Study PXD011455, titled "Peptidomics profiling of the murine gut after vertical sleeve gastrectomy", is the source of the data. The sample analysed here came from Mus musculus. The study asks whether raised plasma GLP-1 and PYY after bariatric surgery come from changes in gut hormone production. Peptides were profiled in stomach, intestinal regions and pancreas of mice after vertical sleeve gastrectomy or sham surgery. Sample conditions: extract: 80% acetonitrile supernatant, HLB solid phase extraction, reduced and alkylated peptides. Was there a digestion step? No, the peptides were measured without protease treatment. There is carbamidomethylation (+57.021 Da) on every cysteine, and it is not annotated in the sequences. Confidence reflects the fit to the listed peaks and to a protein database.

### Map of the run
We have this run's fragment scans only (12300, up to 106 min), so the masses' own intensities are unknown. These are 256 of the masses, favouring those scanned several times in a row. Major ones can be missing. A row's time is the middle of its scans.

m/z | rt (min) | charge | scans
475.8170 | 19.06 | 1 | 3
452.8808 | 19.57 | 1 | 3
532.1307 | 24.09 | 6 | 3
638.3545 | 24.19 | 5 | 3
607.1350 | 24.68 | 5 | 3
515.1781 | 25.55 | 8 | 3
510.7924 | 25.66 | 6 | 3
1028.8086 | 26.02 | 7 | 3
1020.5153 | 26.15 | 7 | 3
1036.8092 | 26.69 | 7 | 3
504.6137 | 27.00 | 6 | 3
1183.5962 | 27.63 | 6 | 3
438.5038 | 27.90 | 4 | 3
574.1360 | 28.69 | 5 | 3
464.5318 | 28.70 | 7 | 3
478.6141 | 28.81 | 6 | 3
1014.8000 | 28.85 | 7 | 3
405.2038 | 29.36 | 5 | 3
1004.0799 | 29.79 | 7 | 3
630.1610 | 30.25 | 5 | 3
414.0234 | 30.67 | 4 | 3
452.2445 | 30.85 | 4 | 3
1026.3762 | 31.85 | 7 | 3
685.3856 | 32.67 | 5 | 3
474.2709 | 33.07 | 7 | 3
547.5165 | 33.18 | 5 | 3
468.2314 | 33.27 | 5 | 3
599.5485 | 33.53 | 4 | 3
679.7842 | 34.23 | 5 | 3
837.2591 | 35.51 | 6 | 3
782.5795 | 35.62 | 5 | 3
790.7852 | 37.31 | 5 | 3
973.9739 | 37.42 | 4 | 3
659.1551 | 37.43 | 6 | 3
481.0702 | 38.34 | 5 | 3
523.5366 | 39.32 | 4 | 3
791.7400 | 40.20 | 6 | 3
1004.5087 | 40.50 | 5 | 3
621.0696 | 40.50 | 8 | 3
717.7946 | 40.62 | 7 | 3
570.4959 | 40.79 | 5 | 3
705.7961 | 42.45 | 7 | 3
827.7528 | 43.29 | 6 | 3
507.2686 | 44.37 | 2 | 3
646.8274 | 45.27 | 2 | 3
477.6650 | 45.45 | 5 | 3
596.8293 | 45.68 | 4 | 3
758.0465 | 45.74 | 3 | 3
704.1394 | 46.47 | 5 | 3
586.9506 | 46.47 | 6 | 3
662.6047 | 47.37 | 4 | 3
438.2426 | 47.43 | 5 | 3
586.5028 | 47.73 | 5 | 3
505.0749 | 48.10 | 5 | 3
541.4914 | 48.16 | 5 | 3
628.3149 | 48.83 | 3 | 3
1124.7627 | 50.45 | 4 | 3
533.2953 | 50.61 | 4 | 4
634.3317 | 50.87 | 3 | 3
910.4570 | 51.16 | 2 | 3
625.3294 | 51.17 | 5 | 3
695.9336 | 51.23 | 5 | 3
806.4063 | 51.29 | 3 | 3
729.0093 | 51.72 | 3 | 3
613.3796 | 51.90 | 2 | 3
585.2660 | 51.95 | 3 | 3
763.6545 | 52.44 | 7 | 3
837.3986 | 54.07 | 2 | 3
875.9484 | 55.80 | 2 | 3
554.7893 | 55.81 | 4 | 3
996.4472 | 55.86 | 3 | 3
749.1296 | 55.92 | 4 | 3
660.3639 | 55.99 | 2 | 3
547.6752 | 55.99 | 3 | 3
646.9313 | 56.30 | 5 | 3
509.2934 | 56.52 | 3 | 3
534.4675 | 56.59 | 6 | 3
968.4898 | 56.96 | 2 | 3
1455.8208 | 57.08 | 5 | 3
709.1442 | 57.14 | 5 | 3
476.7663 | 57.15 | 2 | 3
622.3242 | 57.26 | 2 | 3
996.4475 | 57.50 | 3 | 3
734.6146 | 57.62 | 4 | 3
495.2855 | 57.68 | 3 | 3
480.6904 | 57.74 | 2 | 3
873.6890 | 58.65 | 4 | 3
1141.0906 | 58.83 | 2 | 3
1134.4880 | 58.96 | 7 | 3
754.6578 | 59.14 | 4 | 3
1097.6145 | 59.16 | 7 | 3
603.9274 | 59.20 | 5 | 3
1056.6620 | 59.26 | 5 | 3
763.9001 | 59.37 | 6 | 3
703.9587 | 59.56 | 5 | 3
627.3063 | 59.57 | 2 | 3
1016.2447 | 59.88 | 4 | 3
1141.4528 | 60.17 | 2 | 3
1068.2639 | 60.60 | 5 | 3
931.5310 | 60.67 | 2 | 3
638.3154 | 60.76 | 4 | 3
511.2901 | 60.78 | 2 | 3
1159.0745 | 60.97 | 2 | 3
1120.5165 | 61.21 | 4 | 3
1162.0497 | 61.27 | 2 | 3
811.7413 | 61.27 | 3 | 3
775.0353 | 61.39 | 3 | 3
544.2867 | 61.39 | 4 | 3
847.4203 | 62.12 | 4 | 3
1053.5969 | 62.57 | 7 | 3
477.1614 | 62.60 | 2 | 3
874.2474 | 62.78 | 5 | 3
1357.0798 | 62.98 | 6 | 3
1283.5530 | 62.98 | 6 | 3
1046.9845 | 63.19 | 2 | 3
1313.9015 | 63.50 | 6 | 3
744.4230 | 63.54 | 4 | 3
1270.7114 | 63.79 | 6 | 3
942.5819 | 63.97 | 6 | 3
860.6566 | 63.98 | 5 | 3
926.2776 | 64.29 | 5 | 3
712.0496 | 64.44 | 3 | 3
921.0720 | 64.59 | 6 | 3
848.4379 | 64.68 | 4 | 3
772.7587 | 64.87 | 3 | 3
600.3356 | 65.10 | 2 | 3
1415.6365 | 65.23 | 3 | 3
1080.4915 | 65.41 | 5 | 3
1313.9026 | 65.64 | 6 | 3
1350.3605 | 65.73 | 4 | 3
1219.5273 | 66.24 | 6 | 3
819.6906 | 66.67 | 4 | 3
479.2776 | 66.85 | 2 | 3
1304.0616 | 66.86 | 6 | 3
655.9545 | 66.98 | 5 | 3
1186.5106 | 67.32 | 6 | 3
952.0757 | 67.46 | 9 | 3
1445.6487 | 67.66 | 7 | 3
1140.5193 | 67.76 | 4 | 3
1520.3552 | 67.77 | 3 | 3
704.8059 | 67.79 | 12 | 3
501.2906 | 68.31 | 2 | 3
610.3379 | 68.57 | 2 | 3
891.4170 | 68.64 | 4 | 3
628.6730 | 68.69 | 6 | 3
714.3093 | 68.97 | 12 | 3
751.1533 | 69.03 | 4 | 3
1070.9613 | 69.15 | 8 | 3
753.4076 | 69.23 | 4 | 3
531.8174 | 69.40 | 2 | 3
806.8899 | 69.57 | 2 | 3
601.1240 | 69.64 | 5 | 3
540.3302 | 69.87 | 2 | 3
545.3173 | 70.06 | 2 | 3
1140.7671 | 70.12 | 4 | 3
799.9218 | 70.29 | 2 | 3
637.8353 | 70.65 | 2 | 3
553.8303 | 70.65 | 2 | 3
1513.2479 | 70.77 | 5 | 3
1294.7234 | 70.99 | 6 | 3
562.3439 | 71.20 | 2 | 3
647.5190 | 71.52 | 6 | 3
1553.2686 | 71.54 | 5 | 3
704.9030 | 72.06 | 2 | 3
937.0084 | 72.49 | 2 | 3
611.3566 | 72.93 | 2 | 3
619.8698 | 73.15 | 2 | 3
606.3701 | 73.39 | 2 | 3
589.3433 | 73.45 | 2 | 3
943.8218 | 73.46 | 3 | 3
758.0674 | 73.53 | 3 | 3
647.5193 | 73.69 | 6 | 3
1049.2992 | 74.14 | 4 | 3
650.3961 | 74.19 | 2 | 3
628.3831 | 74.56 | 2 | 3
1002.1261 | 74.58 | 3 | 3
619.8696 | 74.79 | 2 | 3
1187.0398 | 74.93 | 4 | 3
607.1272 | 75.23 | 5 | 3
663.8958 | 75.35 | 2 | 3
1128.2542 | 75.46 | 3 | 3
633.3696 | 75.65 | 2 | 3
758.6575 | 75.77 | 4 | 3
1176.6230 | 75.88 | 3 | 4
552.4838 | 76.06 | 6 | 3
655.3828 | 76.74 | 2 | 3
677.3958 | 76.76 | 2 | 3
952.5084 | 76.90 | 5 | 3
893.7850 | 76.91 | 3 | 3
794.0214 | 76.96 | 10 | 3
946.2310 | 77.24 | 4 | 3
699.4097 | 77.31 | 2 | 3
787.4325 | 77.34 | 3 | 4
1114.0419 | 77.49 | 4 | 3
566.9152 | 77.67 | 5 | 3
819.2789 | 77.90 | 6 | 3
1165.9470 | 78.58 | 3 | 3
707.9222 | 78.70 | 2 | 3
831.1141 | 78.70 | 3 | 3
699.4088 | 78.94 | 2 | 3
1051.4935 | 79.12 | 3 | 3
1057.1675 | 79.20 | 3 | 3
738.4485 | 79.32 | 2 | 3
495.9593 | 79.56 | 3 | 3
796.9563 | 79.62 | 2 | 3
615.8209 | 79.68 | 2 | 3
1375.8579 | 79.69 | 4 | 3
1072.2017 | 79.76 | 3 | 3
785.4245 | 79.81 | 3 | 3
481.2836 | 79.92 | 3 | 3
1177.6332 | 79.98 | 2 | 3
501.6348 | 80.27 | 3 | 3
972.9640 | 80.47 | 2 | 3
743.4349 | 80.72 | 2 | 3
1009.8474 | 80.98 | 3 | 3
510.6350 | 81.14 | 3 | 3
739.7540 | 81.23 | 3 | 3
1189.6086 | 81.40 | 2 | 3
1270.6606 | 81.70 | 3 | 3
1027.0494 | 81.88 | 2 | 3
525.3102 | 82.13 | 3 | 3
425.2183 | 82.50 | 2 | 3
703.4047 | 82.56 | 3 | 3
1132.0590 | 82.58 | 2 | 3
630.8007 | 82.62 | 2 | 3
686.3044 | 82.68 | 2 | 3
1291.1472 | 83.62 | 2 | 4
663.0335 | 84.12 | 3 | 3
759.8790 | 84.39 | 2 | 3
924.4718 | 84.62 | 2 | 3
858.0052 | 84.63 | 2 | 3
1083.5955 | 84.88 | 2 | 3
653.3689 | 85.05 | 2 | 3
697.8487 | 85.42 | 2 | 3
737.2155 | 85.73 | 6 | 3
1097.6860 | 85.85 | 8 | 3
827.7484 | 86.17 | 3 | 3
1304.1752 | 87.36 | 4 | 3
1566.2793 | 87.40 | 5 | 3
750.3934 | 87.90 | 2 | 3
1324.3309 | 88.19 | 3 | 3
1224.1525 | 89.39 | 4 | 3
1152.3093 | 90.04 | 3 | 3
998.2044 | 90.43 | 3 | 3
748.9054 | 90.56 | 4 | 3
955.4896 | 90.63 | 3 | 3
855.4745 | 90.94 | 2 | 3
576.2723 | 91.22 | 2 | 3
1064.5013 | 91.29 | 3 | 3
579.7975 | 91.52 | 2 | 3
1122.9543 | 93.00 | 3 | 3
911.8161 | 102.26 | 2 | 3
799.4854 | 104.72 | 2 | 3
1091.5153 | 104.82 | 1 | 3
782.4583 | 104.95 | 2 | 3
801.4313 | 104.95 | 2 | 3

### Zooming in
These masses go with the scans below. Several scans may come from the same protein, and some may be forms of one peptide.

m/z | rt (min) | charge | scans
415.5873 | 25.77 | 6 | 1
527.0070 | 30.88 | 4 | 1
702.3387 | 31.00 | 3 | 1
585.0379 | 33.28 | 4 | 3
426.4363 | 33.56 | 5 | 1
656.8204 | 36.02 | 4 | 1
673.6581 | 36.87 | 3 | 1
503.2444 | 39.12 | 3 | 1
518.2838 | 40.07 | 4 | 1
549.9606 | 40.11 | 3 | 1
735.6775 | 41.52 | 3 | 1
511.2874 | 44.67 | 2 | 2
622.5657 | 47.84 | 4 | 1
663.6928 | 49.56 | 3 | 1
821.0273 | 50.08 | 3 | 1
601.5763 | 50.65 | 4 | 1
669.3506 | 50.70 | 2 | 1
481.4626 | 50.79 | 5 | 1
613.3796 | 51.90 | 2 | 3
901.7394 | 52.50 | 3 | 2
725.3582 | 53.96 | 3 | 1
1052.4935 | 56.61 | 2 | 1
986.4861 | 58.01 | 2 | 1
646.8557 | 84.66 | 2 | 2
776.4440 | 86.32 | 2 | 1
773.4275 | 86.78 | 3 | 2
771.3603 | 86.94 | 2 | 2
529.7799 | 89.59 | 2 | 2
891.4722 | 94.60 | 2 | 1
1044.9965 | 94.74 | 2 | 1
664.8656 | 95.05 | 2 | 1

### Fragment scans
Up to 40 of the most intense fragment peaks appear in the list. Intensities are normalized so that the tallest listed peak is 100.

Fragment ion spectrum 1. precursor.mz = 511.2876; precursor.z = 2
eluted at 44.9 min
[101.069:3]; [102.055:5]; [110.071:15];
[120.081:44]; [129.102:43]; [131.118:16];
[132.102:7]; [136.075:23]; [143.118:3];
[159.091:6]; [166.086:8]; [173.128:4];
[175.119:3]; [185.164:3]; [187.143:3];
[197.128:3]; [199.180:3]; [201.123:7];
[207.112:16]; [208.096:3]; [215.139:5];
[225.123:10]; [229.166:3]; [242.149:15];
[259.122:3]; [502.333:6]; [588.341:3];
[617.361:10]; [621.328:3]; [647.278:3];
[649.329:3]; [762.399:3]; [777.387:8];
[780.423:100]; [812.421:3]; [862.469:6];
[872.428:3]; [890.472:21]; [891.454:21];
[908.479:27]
Best match: IQYDRTLL
How sure: very high, 98%
Source protein: Small ribosomal subunit protein uS9 (Rps16, P14131)
Annotated peaks:
132.102,y1
136.075,imm(Y)
187.143,int TL-CO
197.128,int TL-H2O
215.139,int TL
225.123,b2-NH3
242.149,b2
502.333,y4
617.361,y5
777.387,b6
780.423,y6
890.472,b7
891.454,y7-NH3
908.479,y7

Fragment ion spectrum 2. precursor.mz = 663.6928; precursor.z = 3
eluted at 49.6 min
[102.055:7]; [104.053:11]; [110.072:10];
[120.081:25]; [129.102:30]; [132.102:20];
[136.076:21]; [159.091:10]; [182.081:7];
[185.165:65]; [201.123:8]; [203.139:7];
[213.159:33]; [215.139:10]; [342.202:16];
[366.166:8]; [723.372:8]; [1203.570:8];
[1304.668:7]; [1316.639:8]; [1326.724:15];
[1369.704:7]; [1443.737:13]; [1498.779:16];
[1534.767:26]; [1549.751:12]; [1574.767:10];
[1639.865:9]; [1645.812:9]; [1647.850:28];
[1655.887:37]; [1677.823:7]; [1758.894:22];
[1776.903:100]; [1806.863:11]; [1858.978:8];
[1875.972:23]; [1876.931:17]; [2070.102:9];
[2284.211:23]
Best match: IVEISLTCKNRVQNMAL
How sure: high, 90%
Source protein: Translocon-associated protein subunit delta (Ssr4, Q62186)
Annotated peaks:
102.055,imm(E)
104.053,imm(M)
132.102,y1
185.165,a2
201.123,int IS
203.139,y2
213.159,b2
215.139,int LT
342.202,b3
1534.767,y13
1647.850,y14
1655.887,b14
1758.894,y15-H2O
1776.903,y15
1875.972,y16

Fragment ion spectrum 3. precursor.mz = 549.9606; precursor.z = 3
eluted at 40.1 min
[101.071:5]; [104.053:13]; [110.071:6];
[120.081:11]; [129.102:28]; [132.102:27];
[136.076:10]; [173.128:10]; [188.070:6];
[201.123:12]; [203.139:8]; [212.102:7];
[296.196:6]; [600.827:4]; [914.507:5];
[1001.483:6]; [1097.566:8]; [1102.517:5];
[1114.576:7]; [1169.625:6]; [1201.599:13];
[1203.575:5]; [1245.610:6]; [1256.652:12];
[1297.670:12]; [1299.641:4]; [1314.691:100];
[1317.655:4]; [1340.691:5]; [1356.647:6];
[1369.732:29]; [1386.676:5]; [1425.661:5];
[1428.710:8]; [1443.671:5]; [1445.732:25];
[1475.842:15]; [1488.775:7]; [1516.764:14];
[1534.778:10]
Compared with scan 2, the neutral mass is about 341.20 Da lighter. The peaks in common include scan 2's y1, y2 and y13. Shifted by that mass: scan 2's b14 to 1314.691 (b11 here).
Best match: ISLTCKNRVQNMAL
How sure: high, 90%
Source protein: Translocon-associated protein subunit delta (Ssr4, Q62186)
Annotated peaks:
101.071,imm(Q)
104.053,imm(M)
132.102,y1
173.128,a2
201.123,b2
203.139,y2
296.196,b3-H2O
600.827,b10(2+)
1297.670,b11-NH3
1314.691,b11
1428.710,b12-NH3
1445.732,b12
1488.775,a13
1516.764,b13
1534.778,y13

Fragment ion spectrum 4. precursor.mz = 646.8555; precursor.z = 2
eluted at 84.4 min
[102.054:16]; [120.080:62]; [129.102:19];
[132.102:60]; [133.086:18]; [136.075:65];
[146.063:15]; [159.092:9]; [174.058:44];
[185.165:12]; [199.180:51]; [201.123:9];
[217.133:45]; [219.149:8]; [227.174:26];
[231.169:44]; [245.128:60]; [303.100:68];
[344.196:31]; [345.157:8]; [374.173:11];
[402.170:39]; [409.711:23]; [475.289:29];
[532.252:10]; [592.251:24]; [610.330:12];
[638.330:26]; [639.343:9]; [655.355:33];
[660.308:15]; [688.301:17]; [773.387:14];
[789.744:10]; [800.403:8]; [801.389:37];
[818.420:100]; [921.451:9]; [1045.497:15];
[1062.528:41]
Best match: IIGAWNYPFVL
How sure: high, 95%
Source protein: Aldehyde dehydrogenase family 3 member A2 (Aldh3a2, P47740)
Annotated peaks:
120.080,imm(F)
132.102,y1
136.075,imm(Y)
159.092,imm(W)
199.180,a2
217.133,int PF-CO
227.174,b2
231.169,y2
245.128,int PF
344.196,int PFV
475.289,y4
638.330,parent-NH3(2+)
655.355,b6
800.403,b7-H2O
801.389,b7-NH3
818.420,b7
921.451,y7-NH3
1045.497,b9-NH3
1062.528,b9

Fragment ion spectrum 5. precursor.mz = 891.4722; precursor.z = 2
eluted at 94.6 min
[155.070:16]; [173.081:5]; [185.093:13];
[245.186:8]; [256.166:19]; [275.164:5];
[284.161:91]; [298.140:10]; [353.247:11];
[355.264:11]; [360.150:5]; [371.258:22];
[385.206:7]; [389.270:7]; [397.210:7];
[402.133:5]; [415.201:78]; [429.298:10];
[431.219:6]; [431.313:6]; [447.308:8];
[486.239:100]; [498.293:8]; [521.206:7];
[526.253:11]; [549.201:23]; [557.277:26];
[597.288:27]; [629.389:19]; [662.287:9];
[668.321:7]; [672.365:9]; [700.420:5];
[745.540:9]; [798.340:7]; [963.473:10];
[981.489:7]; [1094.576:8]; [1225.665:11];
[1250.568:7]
Best match: (ac)-AAVMAAPEAVEAPSSLLL
How sure: high, 90%
Source protein: Microtubule-associated protein 1S (Map1s, Q8C052)
Annotated peaks:
185.093,b2
245.186,y2
256.166,a3
284.161,b3
298.140,int APE
385.206,int PSSL
397.210,int PEAV
415.201,b4
486.239,b5
498.293,int PSSLL
526.253,int PEAVE
557.277,b6
597.288,int PEAVEA
629.389,y6
700.420,y7
1225.665,y12

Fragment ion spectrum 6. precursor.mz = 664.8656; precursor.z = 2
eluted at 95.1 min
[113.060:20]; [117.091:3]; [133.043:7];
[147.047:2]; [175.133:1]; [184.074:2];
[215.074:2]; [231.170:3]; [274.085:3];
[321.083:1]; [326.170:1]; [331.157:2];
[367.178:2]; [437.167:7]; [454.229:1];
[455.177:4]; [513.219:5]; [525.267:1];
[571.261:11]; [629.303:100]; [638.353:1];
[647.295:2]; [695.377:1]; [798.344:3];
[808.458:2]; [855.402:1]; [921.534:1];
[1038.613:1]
Best match: unknown

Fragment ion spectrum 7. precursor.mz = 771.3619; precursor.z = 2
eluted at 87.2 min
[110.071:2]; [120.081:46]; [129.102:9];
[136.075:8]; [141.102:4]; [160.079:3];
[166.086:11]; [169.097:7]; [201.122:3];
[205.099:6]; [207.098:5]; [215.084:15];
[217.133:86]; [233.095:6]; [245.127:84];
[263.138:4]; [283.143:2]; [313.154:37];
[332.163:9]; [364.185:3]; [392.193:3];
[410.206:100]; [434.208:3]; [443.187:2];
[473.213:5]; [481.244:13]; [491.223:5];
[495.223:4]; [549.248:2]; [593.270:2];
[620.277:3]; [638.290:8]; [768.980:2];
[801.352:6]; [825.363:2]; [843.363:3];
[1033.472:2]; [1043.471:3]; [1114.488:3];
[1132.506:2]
Best match: MTVYFGSGFAAPFF
How sure: very high, 99%
Source protein: Cytochrome c oxidase subunit 7C, mitochondrial (Cox7c, P17665)
Annotated peaks:
120.081,imm(F)
136.075,imm(Y)
141.102,int AP-CO
166.086,y1
169.097,int AP
201.122,int TV
205.099,a2
215.084,b2-H2O
217.133,int PF-CO
233.095,b2
245.127,int PF
263.138,int VY
313.154,y2
332.163,b3
364.185,int TVY
392.193,y3-H2O
410.206,y3
481.244,y4
495.223,b4
825.363,b8-H2O
843.363,b8
1043.471,b10-H2O
1132.506,b11

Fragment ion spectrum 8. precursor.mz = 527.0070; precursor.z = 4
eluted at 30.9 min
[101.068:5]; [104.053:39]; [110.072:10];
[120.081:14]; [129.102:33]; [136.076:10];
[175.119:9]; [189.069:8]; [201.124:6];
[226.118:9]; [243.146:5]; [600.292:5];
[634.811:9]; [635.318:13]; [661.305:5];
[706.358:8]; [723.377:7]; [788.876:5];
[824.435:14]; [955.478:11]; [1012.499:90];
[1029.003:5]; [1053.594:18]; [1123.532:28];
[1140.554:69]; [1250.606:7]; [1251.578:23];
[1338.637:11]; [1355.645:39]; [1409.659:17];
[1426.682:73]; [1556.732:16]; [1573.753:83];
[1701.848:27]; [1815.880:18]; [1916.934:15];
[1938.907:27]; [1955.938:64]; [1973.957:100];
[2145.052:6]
Best match: MGTNKFASQQGMTAYGTRR
How sure: very high, 99%
Source protein: Calponin-1 (Cnn1, Q08091)
Annotated peaks:
104.053,imm(M)
120.081,imm(F)
136.076,imm(Y)
175.119,y1
189.069,b2
243.146,int NK
634.811,y11(2+)
635.318,y11(2+) isotope
661.305,b6-H2O
706.358,y6-NH3
824.435,y7
955.478,y8
1012.499,y9
1123.532,y10-NH3
1140.554,y10
1250.606,y11-H2O
1251.578,y11-NH3
1355.645,y12
1409.659,y13-NH3
1426.682,y13
1556.732,y14-NH3
1573.753,y14
1701.848,y15
1815.880,y16
1916.934,y17
1955.938,y18-H2O
1973.957,y18

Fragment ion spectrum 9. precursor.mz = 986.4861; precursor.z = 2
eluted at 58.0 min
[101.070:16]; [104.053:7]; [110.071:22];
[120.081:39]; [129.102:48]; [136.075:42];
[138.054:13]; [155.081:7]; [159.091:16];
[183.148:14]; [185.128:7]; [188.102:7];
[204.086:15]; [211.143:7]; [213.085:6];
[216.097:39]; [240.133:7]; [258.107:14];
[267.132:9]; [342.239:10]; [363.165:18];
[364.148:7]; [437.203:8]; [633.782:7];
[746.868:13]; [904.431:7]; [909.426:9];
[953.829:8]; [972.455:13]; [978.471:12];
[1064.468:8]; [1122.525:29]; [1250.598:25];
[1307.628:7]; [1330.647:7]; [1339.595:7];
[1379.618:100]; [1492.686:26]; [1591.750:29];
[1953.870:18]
Best match: LAMAQQHEGGVQELVNTF
How sure: high, 90%
Source protein: Nuclear migration protein nudC (Nudc, O35685)
Annotated peaks:
101.070,imm(Q)
104.053,imm(M)
110.071,imm(H)
120.081,imm(F)
185.128,b2
188.102,int NT-CO
216.097,int NT
258.107,int QE
267.132,y2
363.165,y3-H2O
364.148,y3-NH3
746.868,b14(2+)
909.426,b8
1122.525,b11
1250.598,b12
1379.618,b13

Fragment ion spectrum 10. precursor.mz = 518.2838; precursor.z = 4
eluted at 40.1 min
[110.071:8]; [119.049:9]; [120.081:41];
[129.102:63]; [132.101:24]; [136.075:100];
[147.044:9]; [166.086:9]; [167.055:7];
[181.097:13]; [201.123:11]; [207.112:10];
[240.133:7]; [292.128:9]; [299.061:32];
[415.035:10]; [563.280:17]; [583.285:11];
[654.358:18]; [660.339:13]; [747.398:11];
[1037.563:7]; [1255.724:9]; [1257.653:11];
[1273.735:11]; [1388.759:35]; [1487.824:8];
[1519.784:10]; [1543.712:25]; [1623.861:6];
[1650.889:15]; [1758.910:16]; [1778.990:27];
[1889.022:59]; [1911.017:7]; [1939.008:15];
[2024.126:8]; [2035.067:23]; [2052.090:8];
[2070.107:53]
Best match: YQKYVDEASKKEIKDIL
How sure: high, 90%
Source protein: Small ribosomal subunit protein uS9 (Rps16, P14131)
Annotated peaks:
132.101,y1
136.075,imm(Y)
292.128,b2
583.285,b4
1255.724,y11-H2O
1273.735,y11
1388.759,y12
1487.824,y13
1650.889,y14
1778.990,y15
1889.022,y16-H2O
1911.017,a16
1939.008,b16
2070.107,parent

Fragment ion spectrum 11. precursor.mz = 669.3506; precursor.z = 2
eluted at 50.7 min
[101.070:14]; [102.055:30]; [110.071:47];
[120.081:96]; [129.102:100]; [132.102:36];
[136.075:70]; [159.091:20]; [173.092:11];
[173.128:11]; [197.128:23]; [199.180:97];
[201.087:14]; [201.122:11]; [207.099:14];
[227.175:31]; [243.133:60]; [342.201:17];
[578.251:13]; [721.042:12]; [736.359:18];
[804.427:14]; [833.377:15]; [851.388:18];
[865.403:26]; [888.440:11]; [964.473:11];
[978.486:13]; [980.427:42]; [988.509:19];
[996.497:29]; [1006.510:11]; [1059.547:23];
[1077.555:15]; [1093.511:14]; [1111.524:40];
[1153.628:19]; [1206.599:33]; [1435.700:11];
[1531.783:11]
Best match: IIDPVHETTAEL
How sure: very high, 99%
Source protein: UDP-glucose:glycoprotein glucosyltransferase 1 (Uggt1, Q6P5E4)
Annotated peaks:
102.055,imm(E)
110.071,imm(H)
132.102,y1
173.092,int TA
197.128,int PV
199.180,a2
201.087,int AE
227.175,b2
243.133,y2-H2O
342.201,b3
804.427,b7
978.486,y9-H2O
988.509,b9-H2O
996.497,y9
1006.510,b9
1059.547,b10-H2O
1077.555,b10
1093.511,y10-H2O
1111.524,y10
1206.599,b11

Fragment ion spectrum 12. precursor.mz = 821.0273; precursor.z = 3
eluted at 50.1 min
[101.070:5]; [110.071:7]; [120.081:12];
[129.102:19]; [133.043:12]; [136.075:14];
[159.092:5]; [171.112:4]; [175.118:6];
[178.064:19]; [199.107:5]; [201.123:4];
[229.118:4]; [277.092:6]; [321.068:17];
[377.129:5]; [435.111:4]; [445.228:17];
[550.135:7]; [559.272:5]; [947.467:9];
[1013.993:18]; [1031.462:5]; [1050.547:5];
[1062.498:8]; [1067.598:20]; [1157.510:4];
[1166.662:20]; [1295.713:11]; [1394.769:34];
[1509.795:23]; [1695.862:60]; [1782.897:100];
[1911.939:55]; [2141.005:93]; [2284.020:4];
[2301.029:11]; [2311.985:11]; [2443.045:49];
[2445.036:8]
Best match: CCNDESGEDVEVPYVRYTIR
How sure: very high, 99%
Source protein: Ubiquitin-like modifier-activating enzyme 1 (Uba1, Q02053)
Annotated peaks:
133.043,a1
136.075,imm(Y)
175.118,y1
201.123,int VE-CO
229.118,int VE
321.068,b2
435.111,b3
550.135,b4
947.467,y16-H2O(2+)
1013.993,y17(2+)
1062.498,y18-NH3(2+)
1067.598,y8
1166.662,y9
1295.713,y10
1394.769,y11
1509.795,y12
1695.862,y14
1782.897,y15
1911.939,y16
2141.005,y18
2284.020,y19-NH3
2301.029,y19

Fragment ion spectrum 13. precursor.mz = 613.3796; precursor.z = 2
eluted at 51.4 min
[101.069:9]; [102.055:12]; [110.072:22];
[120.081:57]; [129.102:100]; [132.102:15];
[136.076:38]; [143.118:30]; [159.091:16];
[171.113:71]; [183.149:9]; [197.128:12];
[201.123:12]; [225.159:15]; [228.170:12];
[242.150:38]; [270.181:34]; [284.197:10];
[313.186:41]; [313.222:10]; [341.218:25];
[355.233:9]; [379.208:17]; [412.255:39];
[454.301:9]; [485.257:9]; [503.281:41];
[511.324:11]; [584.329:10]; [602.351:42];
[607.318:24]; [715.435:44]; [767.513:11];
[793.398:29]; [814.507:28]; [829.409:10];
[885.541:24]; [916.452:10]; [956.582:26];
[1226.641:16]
Best match: VAVAAVIVKDQL
How sure: very high, 99%
Source protein: Aldehyde dehydrogenase family 3 member A2 (Aldh3a2, P47740)
Annotated peaks:
132.102,y1
143.118,a2
171.113,b2
228.170,int VK
242.150,y2-H2O
270.181,b3
284.197,int AVI
313.186,int AVAA
313.222,a4
341.218,b4
355.233,int AAVI
412.255,b5
503.281,y4
511.324,b6
602.351,y5
715.435,y6
814.507,y7
885.541,y8
956.582,y9

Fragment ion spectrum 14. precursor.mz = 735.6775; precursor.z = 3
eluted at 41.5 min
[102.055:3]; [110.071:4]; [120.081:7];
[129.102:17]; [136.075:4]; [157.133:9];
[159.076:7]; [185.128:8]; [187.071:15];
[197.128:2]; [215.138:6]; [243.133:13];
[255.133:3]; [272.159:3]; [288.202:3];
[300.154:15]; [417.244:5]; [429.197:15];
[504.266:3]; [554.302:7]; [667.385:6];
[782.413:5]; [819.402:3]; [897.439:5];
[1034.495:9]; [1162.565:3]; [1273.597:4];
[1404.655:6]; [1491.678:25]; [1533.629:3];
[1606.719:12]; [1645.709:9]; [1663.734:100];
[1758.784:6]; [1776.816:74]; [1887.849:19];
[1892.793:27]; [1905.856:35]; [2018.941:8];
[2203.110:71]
Best match: DALEIGDSNQQHDDIHERL
How sure: very high, 99%
Source protein: RIKEN cDNA 5430401F13 gene (5430401F13Rik, E9Q328)
Annotated peaks:
102.055,imm(E)
110.071,imm(H)
157.133,int AL-CO
159.076,a2
185.128,int AL
187.071,b2
215.138,int LE-CO
243.133,int LE
272.159,a3
288.202,y2
300.154,b3
417.244,y3
429.197,b4
554.302,y4
667.385,y5
782.413,y6
897.439,y7
1034.495,y8
1162.565,y9
1273.597,y10-NH3
1404.655,y11
1491.678,y12
1606.719,y13
1663.734,y14
1776.816,y15
1887.849,y16-H2O
1905.856,y16
2018.941,y17

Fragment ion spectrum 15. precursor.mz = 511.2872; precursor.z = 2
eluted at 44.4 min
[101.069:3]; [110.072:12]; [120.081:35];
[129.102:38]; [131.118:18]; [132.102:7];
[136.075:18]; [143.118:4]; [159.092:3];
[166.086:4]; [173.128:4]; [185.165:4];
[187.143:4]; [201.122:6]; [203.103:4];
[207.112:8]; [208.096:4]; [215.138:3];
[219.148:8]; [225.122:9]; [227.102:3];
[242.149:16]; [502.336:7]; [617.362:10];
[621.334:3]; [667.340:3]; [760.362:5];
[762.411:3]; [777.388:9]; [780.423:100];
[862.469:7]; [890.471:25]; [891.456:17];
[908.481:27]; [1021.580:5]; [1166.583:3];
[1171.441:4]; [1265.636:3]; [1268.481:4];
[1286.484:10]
Same precursor as scan 1. The peaks in common include that scan's b2, b6, b7, y1, y4, y5, y6 and y7.
Best match: IQYDRTLL
How sure: very high, 99%
Source protein: Small ribosomal subunit protein uS9 (Rps16, P14131)
Annotated peaks:
101.069,imm(Q)
132.102,y1
136.075,imm(Y)
187.143,int TL-CO
215.138,int TL
225.122,b2-NH3
242.149,b2
502.336,y4
617.362,y5
760.362,b6-NH3
762.411,y6-H2O
777.388,b6
780.423,y6
890.471,b7
891.456,y7-NH3
908.481,y7

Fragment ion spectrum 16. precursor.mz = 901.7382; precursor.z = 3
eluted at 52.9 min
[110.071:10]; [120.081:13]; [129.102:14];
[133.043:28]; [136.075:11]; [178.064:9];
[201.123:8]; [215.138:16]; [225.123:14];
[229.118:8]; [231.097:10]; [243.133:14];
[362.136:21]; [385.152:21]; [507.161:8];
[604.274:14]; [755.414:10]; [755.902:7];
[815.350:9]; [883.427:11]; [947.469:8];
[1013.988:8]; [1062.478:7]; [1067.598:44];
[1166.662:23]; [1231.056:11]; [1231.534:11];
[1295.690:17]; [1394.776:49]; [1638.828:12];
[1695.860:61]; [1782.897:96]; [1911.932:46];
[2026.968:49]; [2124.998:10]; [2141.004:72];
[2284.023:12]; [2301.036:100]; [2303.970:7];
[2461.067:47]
Against scan 12, the neutral mass is about 242.13 Da heavier. The peaks in common include scan 12's y9, y11, y14, y15, y16, y17(2+), y18 and y19.
Best match: ELCCNDESGEDVEVPYVRYTIR
How sure: very high, 99%
Source protein: Ubiquitin-like modifier-activating enzyme 1 (Uba1, Q02053)
Annotated peaks:
133.043,imm(C(cam))
136.075,imm(Y)
201.123,int VE-CO
215.138,a2
225.123,b2-H2O
229.118,int VE
243.133,b2
385.152,b3-H2O
947.469,y16-H2O(2+)
1013.988,y17(2+)
1067.598,y8
1166.662,y9
1394.776,y11
1638.828,y13
1695.860,y14
1782.897,y15
1911.932,y16
2026.968,y17
2141.004,y18
2284.023,y19-NH3
2301.036,y19
2461.067,y20

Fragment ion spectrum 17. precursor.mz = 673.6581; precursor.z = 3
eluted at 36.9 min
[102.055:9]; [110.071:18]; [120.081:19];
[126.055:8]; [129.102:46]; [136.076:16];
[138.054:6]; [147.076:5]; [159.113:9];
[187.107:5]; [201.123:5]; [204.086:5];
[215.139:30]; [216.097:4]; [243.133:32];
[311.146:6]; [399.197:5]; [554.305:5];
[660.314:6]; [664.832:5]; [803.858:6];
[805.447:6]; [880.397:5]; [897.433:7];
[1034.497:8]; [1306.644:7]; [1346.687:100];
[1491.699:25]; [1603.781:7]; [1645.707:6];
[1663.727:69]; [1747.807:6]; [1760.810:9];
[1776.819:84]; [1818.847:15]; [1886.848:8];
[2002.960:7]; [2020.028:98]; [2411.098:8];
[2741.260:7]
Compared with scan 14, this peptide measures about 186.06 Da lighter. Shared peaks include that scan's y4, y7, y8, y12, y14 and y15. Shifted by that mass: scan 14's b4 to 243.133 (b2 here).
Best match: LEIGDSNQQHDDIHERL
How sure: high, 90%
Source protein: RIKEN cDNA 5430401F13 gene (5430401F13Rik, E9Q328)
Annotated peaks:
102.055,imm(E)
110.071,imm(H)
215.139,a2
243.133,b2
554.305,y4
803.858,y13(2+)
880.397,y15-NH3(2+)
897.433,y7
1034.497,y8
1491.699,y12
1645.707,y14-H2O
1663.727,y14
1776.819,y15

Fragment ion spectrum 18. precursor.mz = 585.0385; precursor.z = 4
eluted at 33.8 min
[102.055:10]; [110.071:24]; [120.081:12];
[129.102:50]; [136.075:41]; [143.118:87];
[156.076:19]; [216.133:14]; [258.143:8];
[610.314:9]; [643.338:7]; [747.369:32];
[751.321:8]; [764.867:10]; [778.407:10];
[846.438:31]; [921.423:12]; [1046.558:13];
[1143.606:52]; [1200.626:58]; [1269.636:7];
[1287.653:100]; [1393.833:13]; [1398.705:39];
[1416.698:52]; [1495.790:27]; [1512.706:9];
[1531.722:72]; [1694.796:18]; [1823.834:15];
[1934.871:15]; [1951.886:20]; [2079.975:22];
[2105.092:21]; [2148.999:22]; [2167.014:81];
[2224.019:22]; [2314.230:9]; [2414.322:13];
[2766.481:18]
Best match: TVGEKYQDGVYVLHPQCRTS
How sure: low, 45%
Source protein: Protein SERAC1 (Serac1, Q3U213), if the peptide is right
Annotated peaks:
102.055,imm(E)
110.071,imm(H)
136.075,imm(Y)
258.143,b3
921.423,b8
1416.698,y12
1531.722,y13
2079.975,y17

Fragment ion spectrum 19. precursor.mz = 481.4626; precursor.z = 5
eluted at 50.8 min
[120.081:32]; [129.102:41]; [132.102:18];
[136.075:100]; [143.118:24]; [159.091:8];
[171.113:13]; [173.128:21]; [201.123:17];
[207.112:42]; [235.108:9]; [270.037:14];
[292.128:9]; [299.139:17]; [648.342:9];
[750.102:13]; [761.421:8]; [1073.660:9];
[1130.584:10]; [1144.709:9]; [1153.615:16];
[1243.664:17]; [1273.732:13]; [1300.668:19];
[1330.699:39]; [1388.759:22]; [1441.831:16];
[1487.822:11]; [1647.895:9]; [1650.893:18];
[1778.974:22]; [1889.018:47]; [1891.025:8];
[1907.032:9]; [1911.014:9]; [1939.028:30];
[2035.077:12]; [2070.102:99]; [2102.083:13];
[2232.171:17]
Compared with scan 10, this peptide measures about 333.17 Da heavier. Recurring here: scan 10's y1, y11, y12, y13, y14 and y15.
Best match: VAYYQKYVDEASKKEIKDIL
How sure: very high, 99%
Source protein: Small ribosomal subunit protein uS9 (Rps16, P14131)
Annotated peaks:
132.102,y1
136.075,imm(Y)
143.118,a2
171.113,b2
207.112,int AY-CO
235.108,int AY
292.128,int YQ
1073.660,y9
1273.732,y11
1388.759,y12
1487.822,y13
1650.893,y14
1778.974,y15
1889.018,y16-H2O
1907.032,y16
2070.102,y17

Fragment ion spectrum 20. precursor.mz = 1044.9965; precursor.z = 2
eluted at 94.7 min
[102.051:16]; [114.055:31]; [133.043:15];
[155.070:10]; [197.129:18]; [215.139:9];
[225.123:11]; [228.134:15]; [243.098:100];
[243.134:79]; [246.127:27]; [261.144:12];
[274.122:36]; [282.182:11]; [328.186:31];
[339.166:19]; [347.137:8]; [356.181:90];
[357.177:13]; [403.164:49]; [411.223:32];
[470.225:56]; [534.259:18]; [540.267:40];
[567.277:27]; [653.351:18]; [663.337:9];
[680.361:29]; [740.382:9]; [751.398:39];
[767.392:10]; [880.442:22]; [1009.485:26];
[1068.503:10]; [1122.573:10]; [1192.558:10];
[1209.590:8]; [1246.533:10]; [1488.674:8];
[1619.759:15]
Best match: (ac)-AELNPLAEELSCSVCLEL
How sure: very high, 99%
Source protein: E3 ubiquitin/ISG15 ligase TRIM25 (Trim25, Q61510)
Annotated peaks:
114.055,b1
133.043,imm(C(cam))
228.134,int LN
243.098,b2
243.134,y2-H2O
246.127,int CL-CO
261.144,y2
274.122,int CL
282.182,int PLA
328.186,a3
339.166,int ELN-H2O
347.137,int CSV
356.181,b3
357.177,int ELN
403.164,int CLE
411.223,int PLAE
470.225,b4
534.259,y4
540.267,int PLAEE
567.277,b5
653.351,int PLAEEL
663.337,b6-NH3
680.361,b6
751.398,b7
880.442,b8
1009.485,b9
1122.573,b10
1209.590,b11
1619.759,y14

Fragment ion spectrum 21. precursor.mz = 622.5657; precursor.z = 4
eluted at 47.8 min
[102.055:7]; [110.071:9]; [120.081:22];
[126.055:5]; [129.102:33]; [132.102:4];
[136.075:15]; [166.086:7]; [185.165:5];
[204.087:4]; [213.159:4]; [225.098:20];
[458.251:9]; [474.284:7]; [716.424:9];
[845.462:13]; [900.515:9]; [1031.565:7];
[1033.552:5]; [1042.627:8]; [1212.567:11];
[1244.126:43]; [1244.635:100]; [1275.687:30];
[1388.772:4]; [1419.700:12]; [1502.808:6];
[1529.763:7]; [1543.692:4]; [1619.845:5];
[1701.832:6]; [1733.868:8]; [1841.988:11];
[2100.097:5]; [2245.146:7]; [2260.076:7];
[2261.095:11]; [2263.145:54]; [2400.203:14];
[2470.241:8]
Best match: SHYEEGPGKNLPFSVENKWRL
How sure: very high, 99%
Source protein: Cytochrome c oxidase subunit 7C, mitochondrial (Cox7c, P17665)
Annotated peaks:
102.055,imm(E)
110.071,imm(H)
120.081,imm(F)
132.102,y1
136.075,imm(Y)
225.098,b2
474.284,y3
716.424,y5
845.462,y6
1031.565,y8
1212.567,b11
1244.126,parent(2+)
1244.635,parent(2+) isotope
1275.687,y10
1388.772,y11
1502.808,y12
1543.692,b14
1841.988,y16
2100.097,y18
2245.146,y19-H2O
2263.145,y19
2400.203,y20

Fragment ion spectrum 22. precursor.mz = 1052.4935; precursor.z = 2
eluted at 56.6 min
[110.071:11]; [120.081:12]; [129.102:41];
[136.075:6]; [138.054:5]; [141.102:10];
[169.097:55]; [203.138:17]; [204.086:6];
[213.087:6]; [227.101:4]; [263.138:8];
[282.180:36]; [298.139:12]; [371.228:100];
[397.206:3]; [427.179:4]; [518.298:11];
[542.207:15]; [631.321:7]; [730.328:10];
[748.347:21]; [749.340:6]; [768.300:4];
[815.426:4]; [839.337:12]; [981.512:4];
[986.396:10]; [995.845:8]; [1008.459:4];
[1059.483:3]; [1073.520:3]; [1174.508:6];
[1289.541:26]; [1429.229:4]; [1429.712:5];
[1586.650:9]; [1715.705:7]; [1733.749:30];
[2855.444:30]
Best match: TDKSSASAPDVDDPEAFPALA
How sure: high, 90%
Source protein: SERPINE1 mRNA-binding protein 1 (Serbp1, Q9CY58)
Annotated peaks:
120.081,imm(F)
141.102,int AP-CO
169.097,int AP
203.138,y2
213.087,int PD
227.101,int PE
282.180,int PAL
298.139,int PEA
371.228,y4
427.179,int PDVD
518.298,y5
542.207,int PDVDD
730.328,b8-H2O
748.347,b8
815.426,y8
1059.483,b11
1174.508,b12
1289.541,b13
1733.749,b17

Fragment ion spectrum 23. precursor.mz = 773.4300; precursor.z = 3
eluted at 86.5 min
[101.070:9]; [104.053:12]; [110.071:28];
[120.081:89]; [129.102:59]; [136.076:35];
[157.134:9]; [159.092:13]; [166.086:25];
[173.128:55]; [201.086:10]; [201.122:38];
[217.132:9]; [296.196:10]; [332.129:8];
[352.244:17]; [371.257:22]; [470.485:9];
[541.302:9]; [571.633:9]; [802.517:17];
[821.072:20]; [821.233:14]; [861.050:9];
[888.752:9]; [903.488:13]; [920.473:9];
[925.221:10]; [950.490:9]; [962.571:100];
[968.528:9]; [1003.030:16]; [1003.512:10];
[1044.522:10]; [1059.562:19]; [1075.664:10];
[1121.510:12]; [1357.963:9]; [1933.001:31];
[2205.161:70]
Best match: ISIAEMFLSNHIPLRIGFIF
How sure: high, 90%
Source protein: UDP-glucose:glycoprotein glucosyltransferase 1 (Uggt1, Q6P5E4)
Annotated peaks:
104.053,imm(M)
110.071,imm(H)
120.081,imm(F)
166.086,y1
173.128,a2
201.086,int AE
201.122,b2
296.196,b3-H2O
962.571,y8
1003.030,y17(2+)
1059.562,y18(2+)
1075.664,y9
2205.161,y19

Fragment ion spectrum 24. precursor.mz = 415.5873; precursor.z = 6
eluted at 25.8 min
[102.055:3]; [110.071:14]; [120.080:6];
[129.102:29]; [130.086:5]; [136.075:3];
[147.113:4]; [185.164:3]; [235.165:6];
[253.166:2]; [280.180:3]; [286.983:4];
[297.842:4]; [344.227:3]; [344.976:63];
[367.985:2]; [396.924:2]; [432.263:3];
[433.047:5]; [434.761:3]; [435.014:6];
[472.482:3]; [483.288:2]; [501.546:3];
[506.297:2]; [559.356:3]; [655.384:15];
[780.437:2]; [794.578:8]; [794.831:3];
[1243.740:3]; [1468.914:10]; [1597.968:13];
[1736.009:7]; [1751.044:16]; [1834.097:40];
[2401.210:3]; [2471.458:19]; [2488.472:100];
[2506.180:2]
Best match: IRKAADVHEVRKVLGEKGKNIK
How sure: high, 90%
Source protein: Pyruvate kinase PKM (Pkm, P52480)
Annotated peaks:
102.055,imm(E)
110.071,imm(H)
129.102,y1-H2O
130.086,y1-NH3
147.113,y1
235.165,b4(2+)
253.166,b2-NH3
280.180,y5(2+)
297.842,b8(3+)
344.227,y6(2+)
559.356,y5
655.384,b6
1468.914,y13
1597.968,y14
1834.097,y16
2488.472,parent

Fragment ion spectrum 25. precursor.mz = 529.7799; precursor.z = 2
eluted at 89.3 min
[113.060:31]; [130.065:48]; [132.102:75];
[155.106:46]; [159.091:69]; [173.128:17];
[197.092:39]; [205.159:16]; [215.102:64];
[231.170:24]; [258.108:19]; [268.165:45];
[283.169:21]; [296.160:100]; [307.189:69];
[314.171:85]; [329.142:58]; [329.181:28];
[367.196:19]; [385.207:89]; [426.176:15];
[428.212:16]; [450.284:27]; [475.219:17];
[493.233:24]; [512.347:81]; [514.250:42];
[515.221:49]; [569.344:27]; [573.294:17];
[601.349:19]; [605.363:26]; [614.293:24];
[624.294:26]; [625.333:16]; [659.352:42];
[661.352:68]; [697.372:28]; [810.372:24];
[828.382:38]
Best match: (ac)-ATVAEQWVL
How sure: very high, 98%
Source protein: Serine palmitoyltransferase 1 (Sptlc1, O35704)
Annotated peaks:
132.102,y1
159.091,imm(W)
197.092,b2-H2O
215.102,b2
231.170,y2
258.108,int EQ
296.160,b3-H2O
314.171,b3
329.142,int AEQ
367.196,b4-H2O
385.207,b4
428.212,int VAEQ
514.250,b5
515.221,int AEQW
624.294,b6-H2O
810.372,b7-H2O
828.382,b7

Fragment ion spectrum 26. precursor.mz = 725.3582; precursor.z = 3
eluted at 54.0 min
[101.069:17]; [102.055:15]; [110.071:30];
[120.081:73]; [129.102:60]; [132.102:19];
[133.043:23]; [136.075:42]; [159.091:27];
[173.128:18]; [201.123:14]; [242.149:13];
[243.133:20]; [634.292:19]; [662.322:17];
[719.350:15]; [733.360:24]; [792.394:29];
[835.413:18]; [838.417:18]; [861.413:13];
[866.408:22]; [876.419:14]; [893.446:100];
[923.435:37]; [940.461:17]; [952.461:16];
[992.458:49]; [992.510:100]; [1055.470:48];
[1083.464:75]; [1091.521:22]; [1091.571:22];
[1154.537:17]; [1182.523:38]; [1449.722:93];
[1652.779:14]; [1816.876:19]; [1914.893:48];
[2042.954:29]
Best match: PGHLQEGFGCVVTNRFDQL
How sure: high, 90%
Source protein: SERPINE1 mRNA-binding protein 1 (Serbp1, Q9CY58)
Annotated peaks:
101.069,imm(Q)
102.055,imm(E)
110.071,imm(H)
120.081,imm(F)
132.102,y1
133.043,imm(C(cam))
173.128,int VT-CO
201.123,int VT
242.149,y2-H2O
243.133,y2-NH3
662.322,b6
719.350,b7
792.394,y6
838.417,a8
866.408,b8
876.419,y7-NH3
893.446,y7
923.435,b9
992.510,y8
1055.470,a10
1083.464,b10
1091.571,y9
1154.537,a11
1182.523,b11
1652.779,b15
1914.893,b17
2042.954,b18

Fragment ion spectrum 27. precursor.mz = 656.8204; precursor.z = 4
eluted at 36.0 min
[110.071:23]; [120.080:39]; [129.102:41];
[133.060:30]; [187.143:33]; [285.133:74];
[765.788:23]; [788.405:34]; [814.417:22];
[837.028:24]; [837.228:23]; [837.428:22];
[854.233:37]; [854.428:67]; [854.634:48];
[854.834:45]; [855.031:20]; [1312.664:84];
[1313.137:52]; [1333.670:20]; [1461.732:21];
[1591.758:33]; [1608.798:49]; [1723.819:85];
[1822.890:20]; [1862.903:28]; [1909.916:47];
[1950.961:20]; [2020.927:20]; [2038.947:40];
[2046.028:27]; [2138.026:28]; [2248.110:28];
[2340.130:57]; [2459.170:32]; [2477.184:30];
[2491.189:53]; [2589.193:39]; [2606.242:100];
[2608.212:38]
Best match: FHTTVESVDFQKDSEKSRQEIN
How sure: very high, 99%
Source protein: Serpin B12 (Serpinb12, Q9D7P9)
Annotated peaks:
110.071,imm(H)
120.080,imm(F)
133.060,y1
285.133,b2
1333.670,y11
1461.732,y12
1591.758,y13-NH3
1608.798,y13
1723.819,y14
1822.890,y15
1909.916,y16
2020.927,y17-H2O
2038.947,y17
2138.026,y18
2340.130,y20
2459.170,y21-H2O
2477.184,y21

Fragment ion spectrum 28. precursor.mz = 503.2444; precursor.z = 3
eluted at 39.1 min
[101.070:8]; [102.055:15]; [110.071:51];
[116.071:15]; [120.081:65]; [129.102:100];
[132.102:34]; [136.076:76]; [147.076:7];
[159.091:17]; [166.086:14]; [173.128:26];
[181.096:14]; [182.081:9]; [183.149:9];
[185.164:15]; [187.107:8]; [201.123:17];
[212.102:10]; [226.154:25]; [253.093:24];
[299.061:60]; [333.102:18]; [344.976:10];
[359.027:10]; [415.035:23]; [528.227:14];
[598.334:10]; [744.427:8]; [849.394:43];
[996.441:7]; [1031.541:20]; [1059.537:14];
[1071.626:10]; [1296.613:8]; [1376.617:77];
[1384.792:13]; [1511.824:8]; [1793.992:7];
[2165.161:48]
Best match: HDKPSFHPLSDDL
How sure: high, 90%
Source protein: Cathepsin B (Ctsb, P10605)
Annotated peaks:
110.071,imm(H)
120.081,imm(F)
132.102,y1
253.093,b2
528.227,int PLSDD
849.394,b7
1031.541,a9
1059.537,b9
1376.617,b12

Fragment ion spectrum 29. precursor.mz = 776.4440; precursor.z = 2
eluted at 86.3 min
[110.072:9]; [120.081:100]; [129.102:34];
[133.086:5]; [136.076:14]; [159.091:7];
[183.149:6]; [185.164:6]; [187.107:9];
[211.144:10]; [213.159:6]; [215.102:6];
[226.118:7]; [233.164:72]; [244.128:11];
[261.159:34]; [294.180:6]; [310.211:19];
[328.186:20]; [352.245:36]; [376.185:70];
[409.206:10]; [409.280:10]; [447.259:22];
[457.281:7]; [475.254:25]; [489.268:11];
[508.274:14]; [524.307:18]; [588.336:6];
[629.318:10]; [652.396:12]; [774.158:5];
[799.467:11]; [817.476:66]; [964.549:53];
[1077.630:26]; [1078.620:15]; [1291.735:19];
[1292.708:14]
Best match: FLDVLFPLVVDKF
How sure: very high, 99%
Source protein: UDP-glucose:glycoprotein glucosyltransferase 1 (Uggt1, Q6P5E4)
Annotated peaks:
120.081,imm(F)
183.149,int PL-CO
185.164,int VL-CO
187.107,int DV-CO
211.144,int PL
213.159,int VL
215.102,int DV
233.164,a2
244.128,int DK
261.159,b2
294.180,y2
310.211,int PLV
328.186,int LDV
376.185,b3
409.206,y3
409.280,int PLVV
447.259,a4
457.281,int VLFP
475.254,b4
508.274,y4
524.307,int PLVVD
588.336,b5
652.396,int PLVVDK
799.467,y7-H2O
817.476,y7
964.549,y8
1077.630,y9
1291.735,y11

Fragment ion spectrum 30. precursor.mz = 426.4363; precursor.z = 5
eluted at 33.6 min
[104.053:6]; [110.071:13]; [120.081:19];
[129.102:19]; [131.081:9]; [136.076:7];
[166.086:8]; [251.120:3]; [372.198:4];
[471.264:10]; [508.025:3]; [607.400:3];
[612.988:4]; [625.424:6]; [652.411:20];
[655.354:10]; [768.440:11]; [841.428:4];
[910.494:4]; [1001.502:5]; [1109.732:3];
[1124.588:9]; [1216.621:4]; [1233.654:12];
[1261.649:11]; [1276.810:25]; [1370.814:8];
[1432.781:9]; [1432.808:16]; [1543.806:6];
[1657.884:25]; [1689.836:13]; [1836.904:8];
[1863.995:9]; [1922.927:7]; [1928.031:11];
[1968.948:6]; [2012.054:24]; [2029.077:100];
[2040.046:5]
Best match: VTRNPQTARQAHLYRGIF
How sure: high, 90%
Source protein: Pyruvate kinase PKM (Pkm, P52480)
Annotated peaks:
110.071,imm(H)
120.081,imm(F)
136.076,imm(Y)
166.086,y1
372.198,int TRN
471.264,b4
655.354,y5
768.440,y6
1432.781,y12
1543.806,y13-NH3
1657.884,y14
1928.031,y16
2012.054,y17-NH3
2029.077,y17

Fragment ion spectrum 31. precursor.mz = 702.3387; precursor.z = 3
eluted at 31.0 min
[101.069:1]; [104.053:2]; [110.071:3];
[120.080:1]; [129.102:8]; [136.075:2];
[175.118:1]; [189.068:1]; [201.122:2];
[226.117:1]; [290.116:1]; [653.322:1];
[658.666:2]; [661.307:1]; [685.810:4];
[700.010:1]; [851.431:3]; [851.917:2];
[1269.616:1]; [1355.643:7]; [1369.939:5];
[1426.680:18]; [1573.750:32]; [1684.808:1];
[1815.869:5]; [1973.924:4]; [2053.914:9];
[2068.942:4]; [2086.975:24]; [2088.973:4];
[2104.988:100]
The same neutral mass as scan 8, in a different charge state and at about the same time. Recurring here: scan 8's b2, y1, y12, y13, y14, y16 and y18.
Best match: MGTNKFASQQGMTAYGTRR
How sure: high, 90%
Source protein: Calponin-1 (Cnn1, Q08091)
Annotated peaks:
101.069,imm(Q)
104.053,imm(M)
120.080,imm(F)
136.075,imm(Y)
175.118,y1
189.068,b2
290.116,b3
661.307,b6-H2O
851.431,y15(2+)
1355.643,y12
1426.680,y13
1573.750,y14
1684.808,y15-NH3
1815.869,y16
1973.924,y18
2104.988,parent

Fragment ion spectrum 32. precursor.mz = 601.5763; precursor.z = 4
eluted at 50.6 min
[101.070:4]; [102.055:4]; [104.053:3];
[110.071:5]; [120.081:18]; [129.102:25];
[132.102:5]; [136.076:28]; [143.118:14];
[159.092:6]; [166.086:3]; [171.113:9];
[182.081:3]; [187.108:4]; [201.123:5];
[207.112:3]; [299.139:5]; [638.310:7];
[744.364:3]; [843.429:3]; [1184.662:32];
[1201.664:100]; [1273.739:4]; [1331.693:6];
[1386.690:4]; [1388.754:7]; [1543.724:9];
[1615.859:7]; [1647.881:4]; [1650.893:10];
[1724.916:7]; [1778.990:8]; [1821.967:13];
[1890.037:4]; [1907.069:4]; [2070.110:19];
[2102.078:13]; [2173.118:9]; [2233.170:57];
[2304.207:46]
The same neutral mass as scan 19, in a different charge state and at about the same time. Recurring here: that scan's b2, y1, y11, y12, y14, y15 and y17.
Best match: VAYYQKYVDEASKKEIKDIL
How sure: high, 90%
Source protein: Small ribosomal subunit protein uS9 (Rps16, P14131)
Annotated peaks:
101.070,imm(Q)
102.055,imm(E)
132.102,y1
136.076,imm(Y)
143.118,a2
171.113,b2
1273.739,y11
1388.754,y12
1650.893,y14
1778.990,y15
2070.110,y17
2233.170,y18
2304.207,y19

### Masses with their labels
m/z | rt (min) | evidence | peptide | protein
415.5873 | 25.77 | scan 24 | IRKAADVHEVRKVLGEKGKNIK | Pkm
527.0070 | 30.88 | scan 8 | MGTNKFASQQGMTAYGTRR | Cnn1
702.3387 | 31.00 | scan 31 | MGTNKFASQQGMTAYGTRR | Cnn1
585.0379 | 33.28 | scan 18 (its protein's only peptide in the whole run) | TVGEKYQDGVYVLHPQCRTS (only a guess) | Serac1, if the peptide is right (rests on one peptide)
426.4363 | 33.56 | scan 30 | VTRNPQTARQAHLYRGIF | Pkm
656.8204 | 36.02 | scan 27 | FHTTVESVDFQKDSEKSRQEIN | Serpinb12
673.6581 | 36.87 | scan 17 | LEIGDSNQQHDDIHERL | RIKEN cDNA 5430401F13 gene (E9Q328)
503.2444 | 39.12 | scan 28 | HDKPSFHPLSDDL | Ctsb
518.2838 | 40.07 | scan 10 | YQKYVDEASKKEIKDIL | Rps16
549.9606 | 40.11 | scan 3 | ISLTCKNRVQNMAL | Ssr4
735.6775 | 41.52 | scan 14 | DALEIGDSNQQHDDIHERL | RIKEN cDNA 5430401F13 gene (E9Q328)
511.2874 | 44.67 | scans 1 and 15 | IQYDRTLL | Rps16
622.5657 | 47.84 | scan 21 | SHYEEGPGKNLPFSVENKWRL | Cox7c
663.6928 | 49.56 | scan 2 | IVEISLTCKNRVQNMAL | Ssr4
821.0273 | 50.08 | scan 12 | CCNDESGEDVEVPYVRYTIR | Uba1
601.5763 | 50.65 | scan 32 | VAYYQKYVDEASKKEIKDIL | Rps16
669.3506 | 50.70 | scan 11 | IIDPVHETTAEL | Uggt1
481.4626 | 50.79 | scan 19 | VAYYQKYVDEASKKEIKDIL | Rps16
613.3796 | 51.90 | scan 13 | VAVAAVIVKDQL | Aldh3a2
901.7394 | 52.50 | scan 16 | ELCCNDESGEDVEVPYVRYTIR | Uba1
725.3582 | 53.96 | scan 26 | PGHLQEGFGCVVTNRFDQL | Serbp1
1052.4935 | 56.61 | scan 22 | TDKSSASAPDVDDPEAFPALA | Serbp1
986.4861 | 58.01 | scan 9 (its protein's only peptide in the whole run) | LAMAQQHEGGVQELVNTF | Nudc (rests on one peptide)
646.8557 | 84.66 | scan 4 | IIGAWNYPFVL | Aldh3a2
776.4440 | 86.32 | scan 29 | FLDVLFPLVVDKF | Uggt1
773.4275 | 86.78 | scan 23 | ISIAEMFLSNHIPLRIGFIF | Uggt1
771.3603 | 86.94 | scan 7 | MTVYFGSGFAAPFF | Cox7c
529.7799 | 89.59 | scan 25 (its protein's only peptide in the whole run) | (ac)-ATVAEQWVL | Sptlc1 (rests on one peptide)
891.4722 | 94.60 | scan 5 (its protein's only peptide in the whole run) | (ac)-AAVMAAPEAVEAPSSLLL | Map1s (rests on one peptide)
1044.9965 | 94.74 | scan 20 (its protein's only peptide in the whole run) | (ac)-AELNPLAEELSCSVCLEL | Trim25 (rests on one peptide)
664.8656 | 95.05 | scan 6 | unknown | -

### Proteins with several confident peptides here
- Scans 1, 10, 15, 19 and 32: 3 peptides of Small ribosomal subunit protein uS9 (Rps16, P14131). These scans cover residues 93-120 of its 146 residues.
- Scans 2 and 3: 2 peptides of Translocon-associated protein subunit delta (Ssr4, Q62186). These scans cover residues 49-65 of its 172 residues.
- Scans 4 and 13: 2 peptides of Aldehyde dehydrogenase family 3 member A2 (Aldh3a2, P47740). These scans cover residues 107-117 and 473-484 of its 484 residues.
- Scans 7 and 21: 2 peptides of Cytochrome c oxidase subunit 7C, mitochondrial (Cox7c, P17665). These scans cover residues 17-37 and 41-54 of its 63 residues.
- Scans 11, 23 and 29: 3 peptides of UDP-glucose:glycoprotein glucosyltransferase 1 (Uggt1, Q6P5E4). These scans cover residues 502-533 and 1342-1354 of its 1551 residues.
- Scans 12 and 16: 2 peptides of Ubiquitin-like modifier-activating enzyme 1 (Uba1, Q02053). These scans cover residues 1037-1058 of its 1058 residues.
- Scans 14 and 17: 2 peptides of RIKEN cDNA 5430401F13 gene (5430401F13Rik, E9Q328). These scans cover residues 36-54 of its 175 residues.
- Scans 22 and 26: 2 peptides of SERPINE1 mRNA-binding protein 1 (Serbp1, Q9CY58). These scans cover residues 2-20 and 387-407 of its 407 residues.
- Scans 24 and 30: 2 peptides of Pyruvate kinase PKM (Pkm, P52480). These scans cover residues 245-266 and 453-470 of its 531 residues.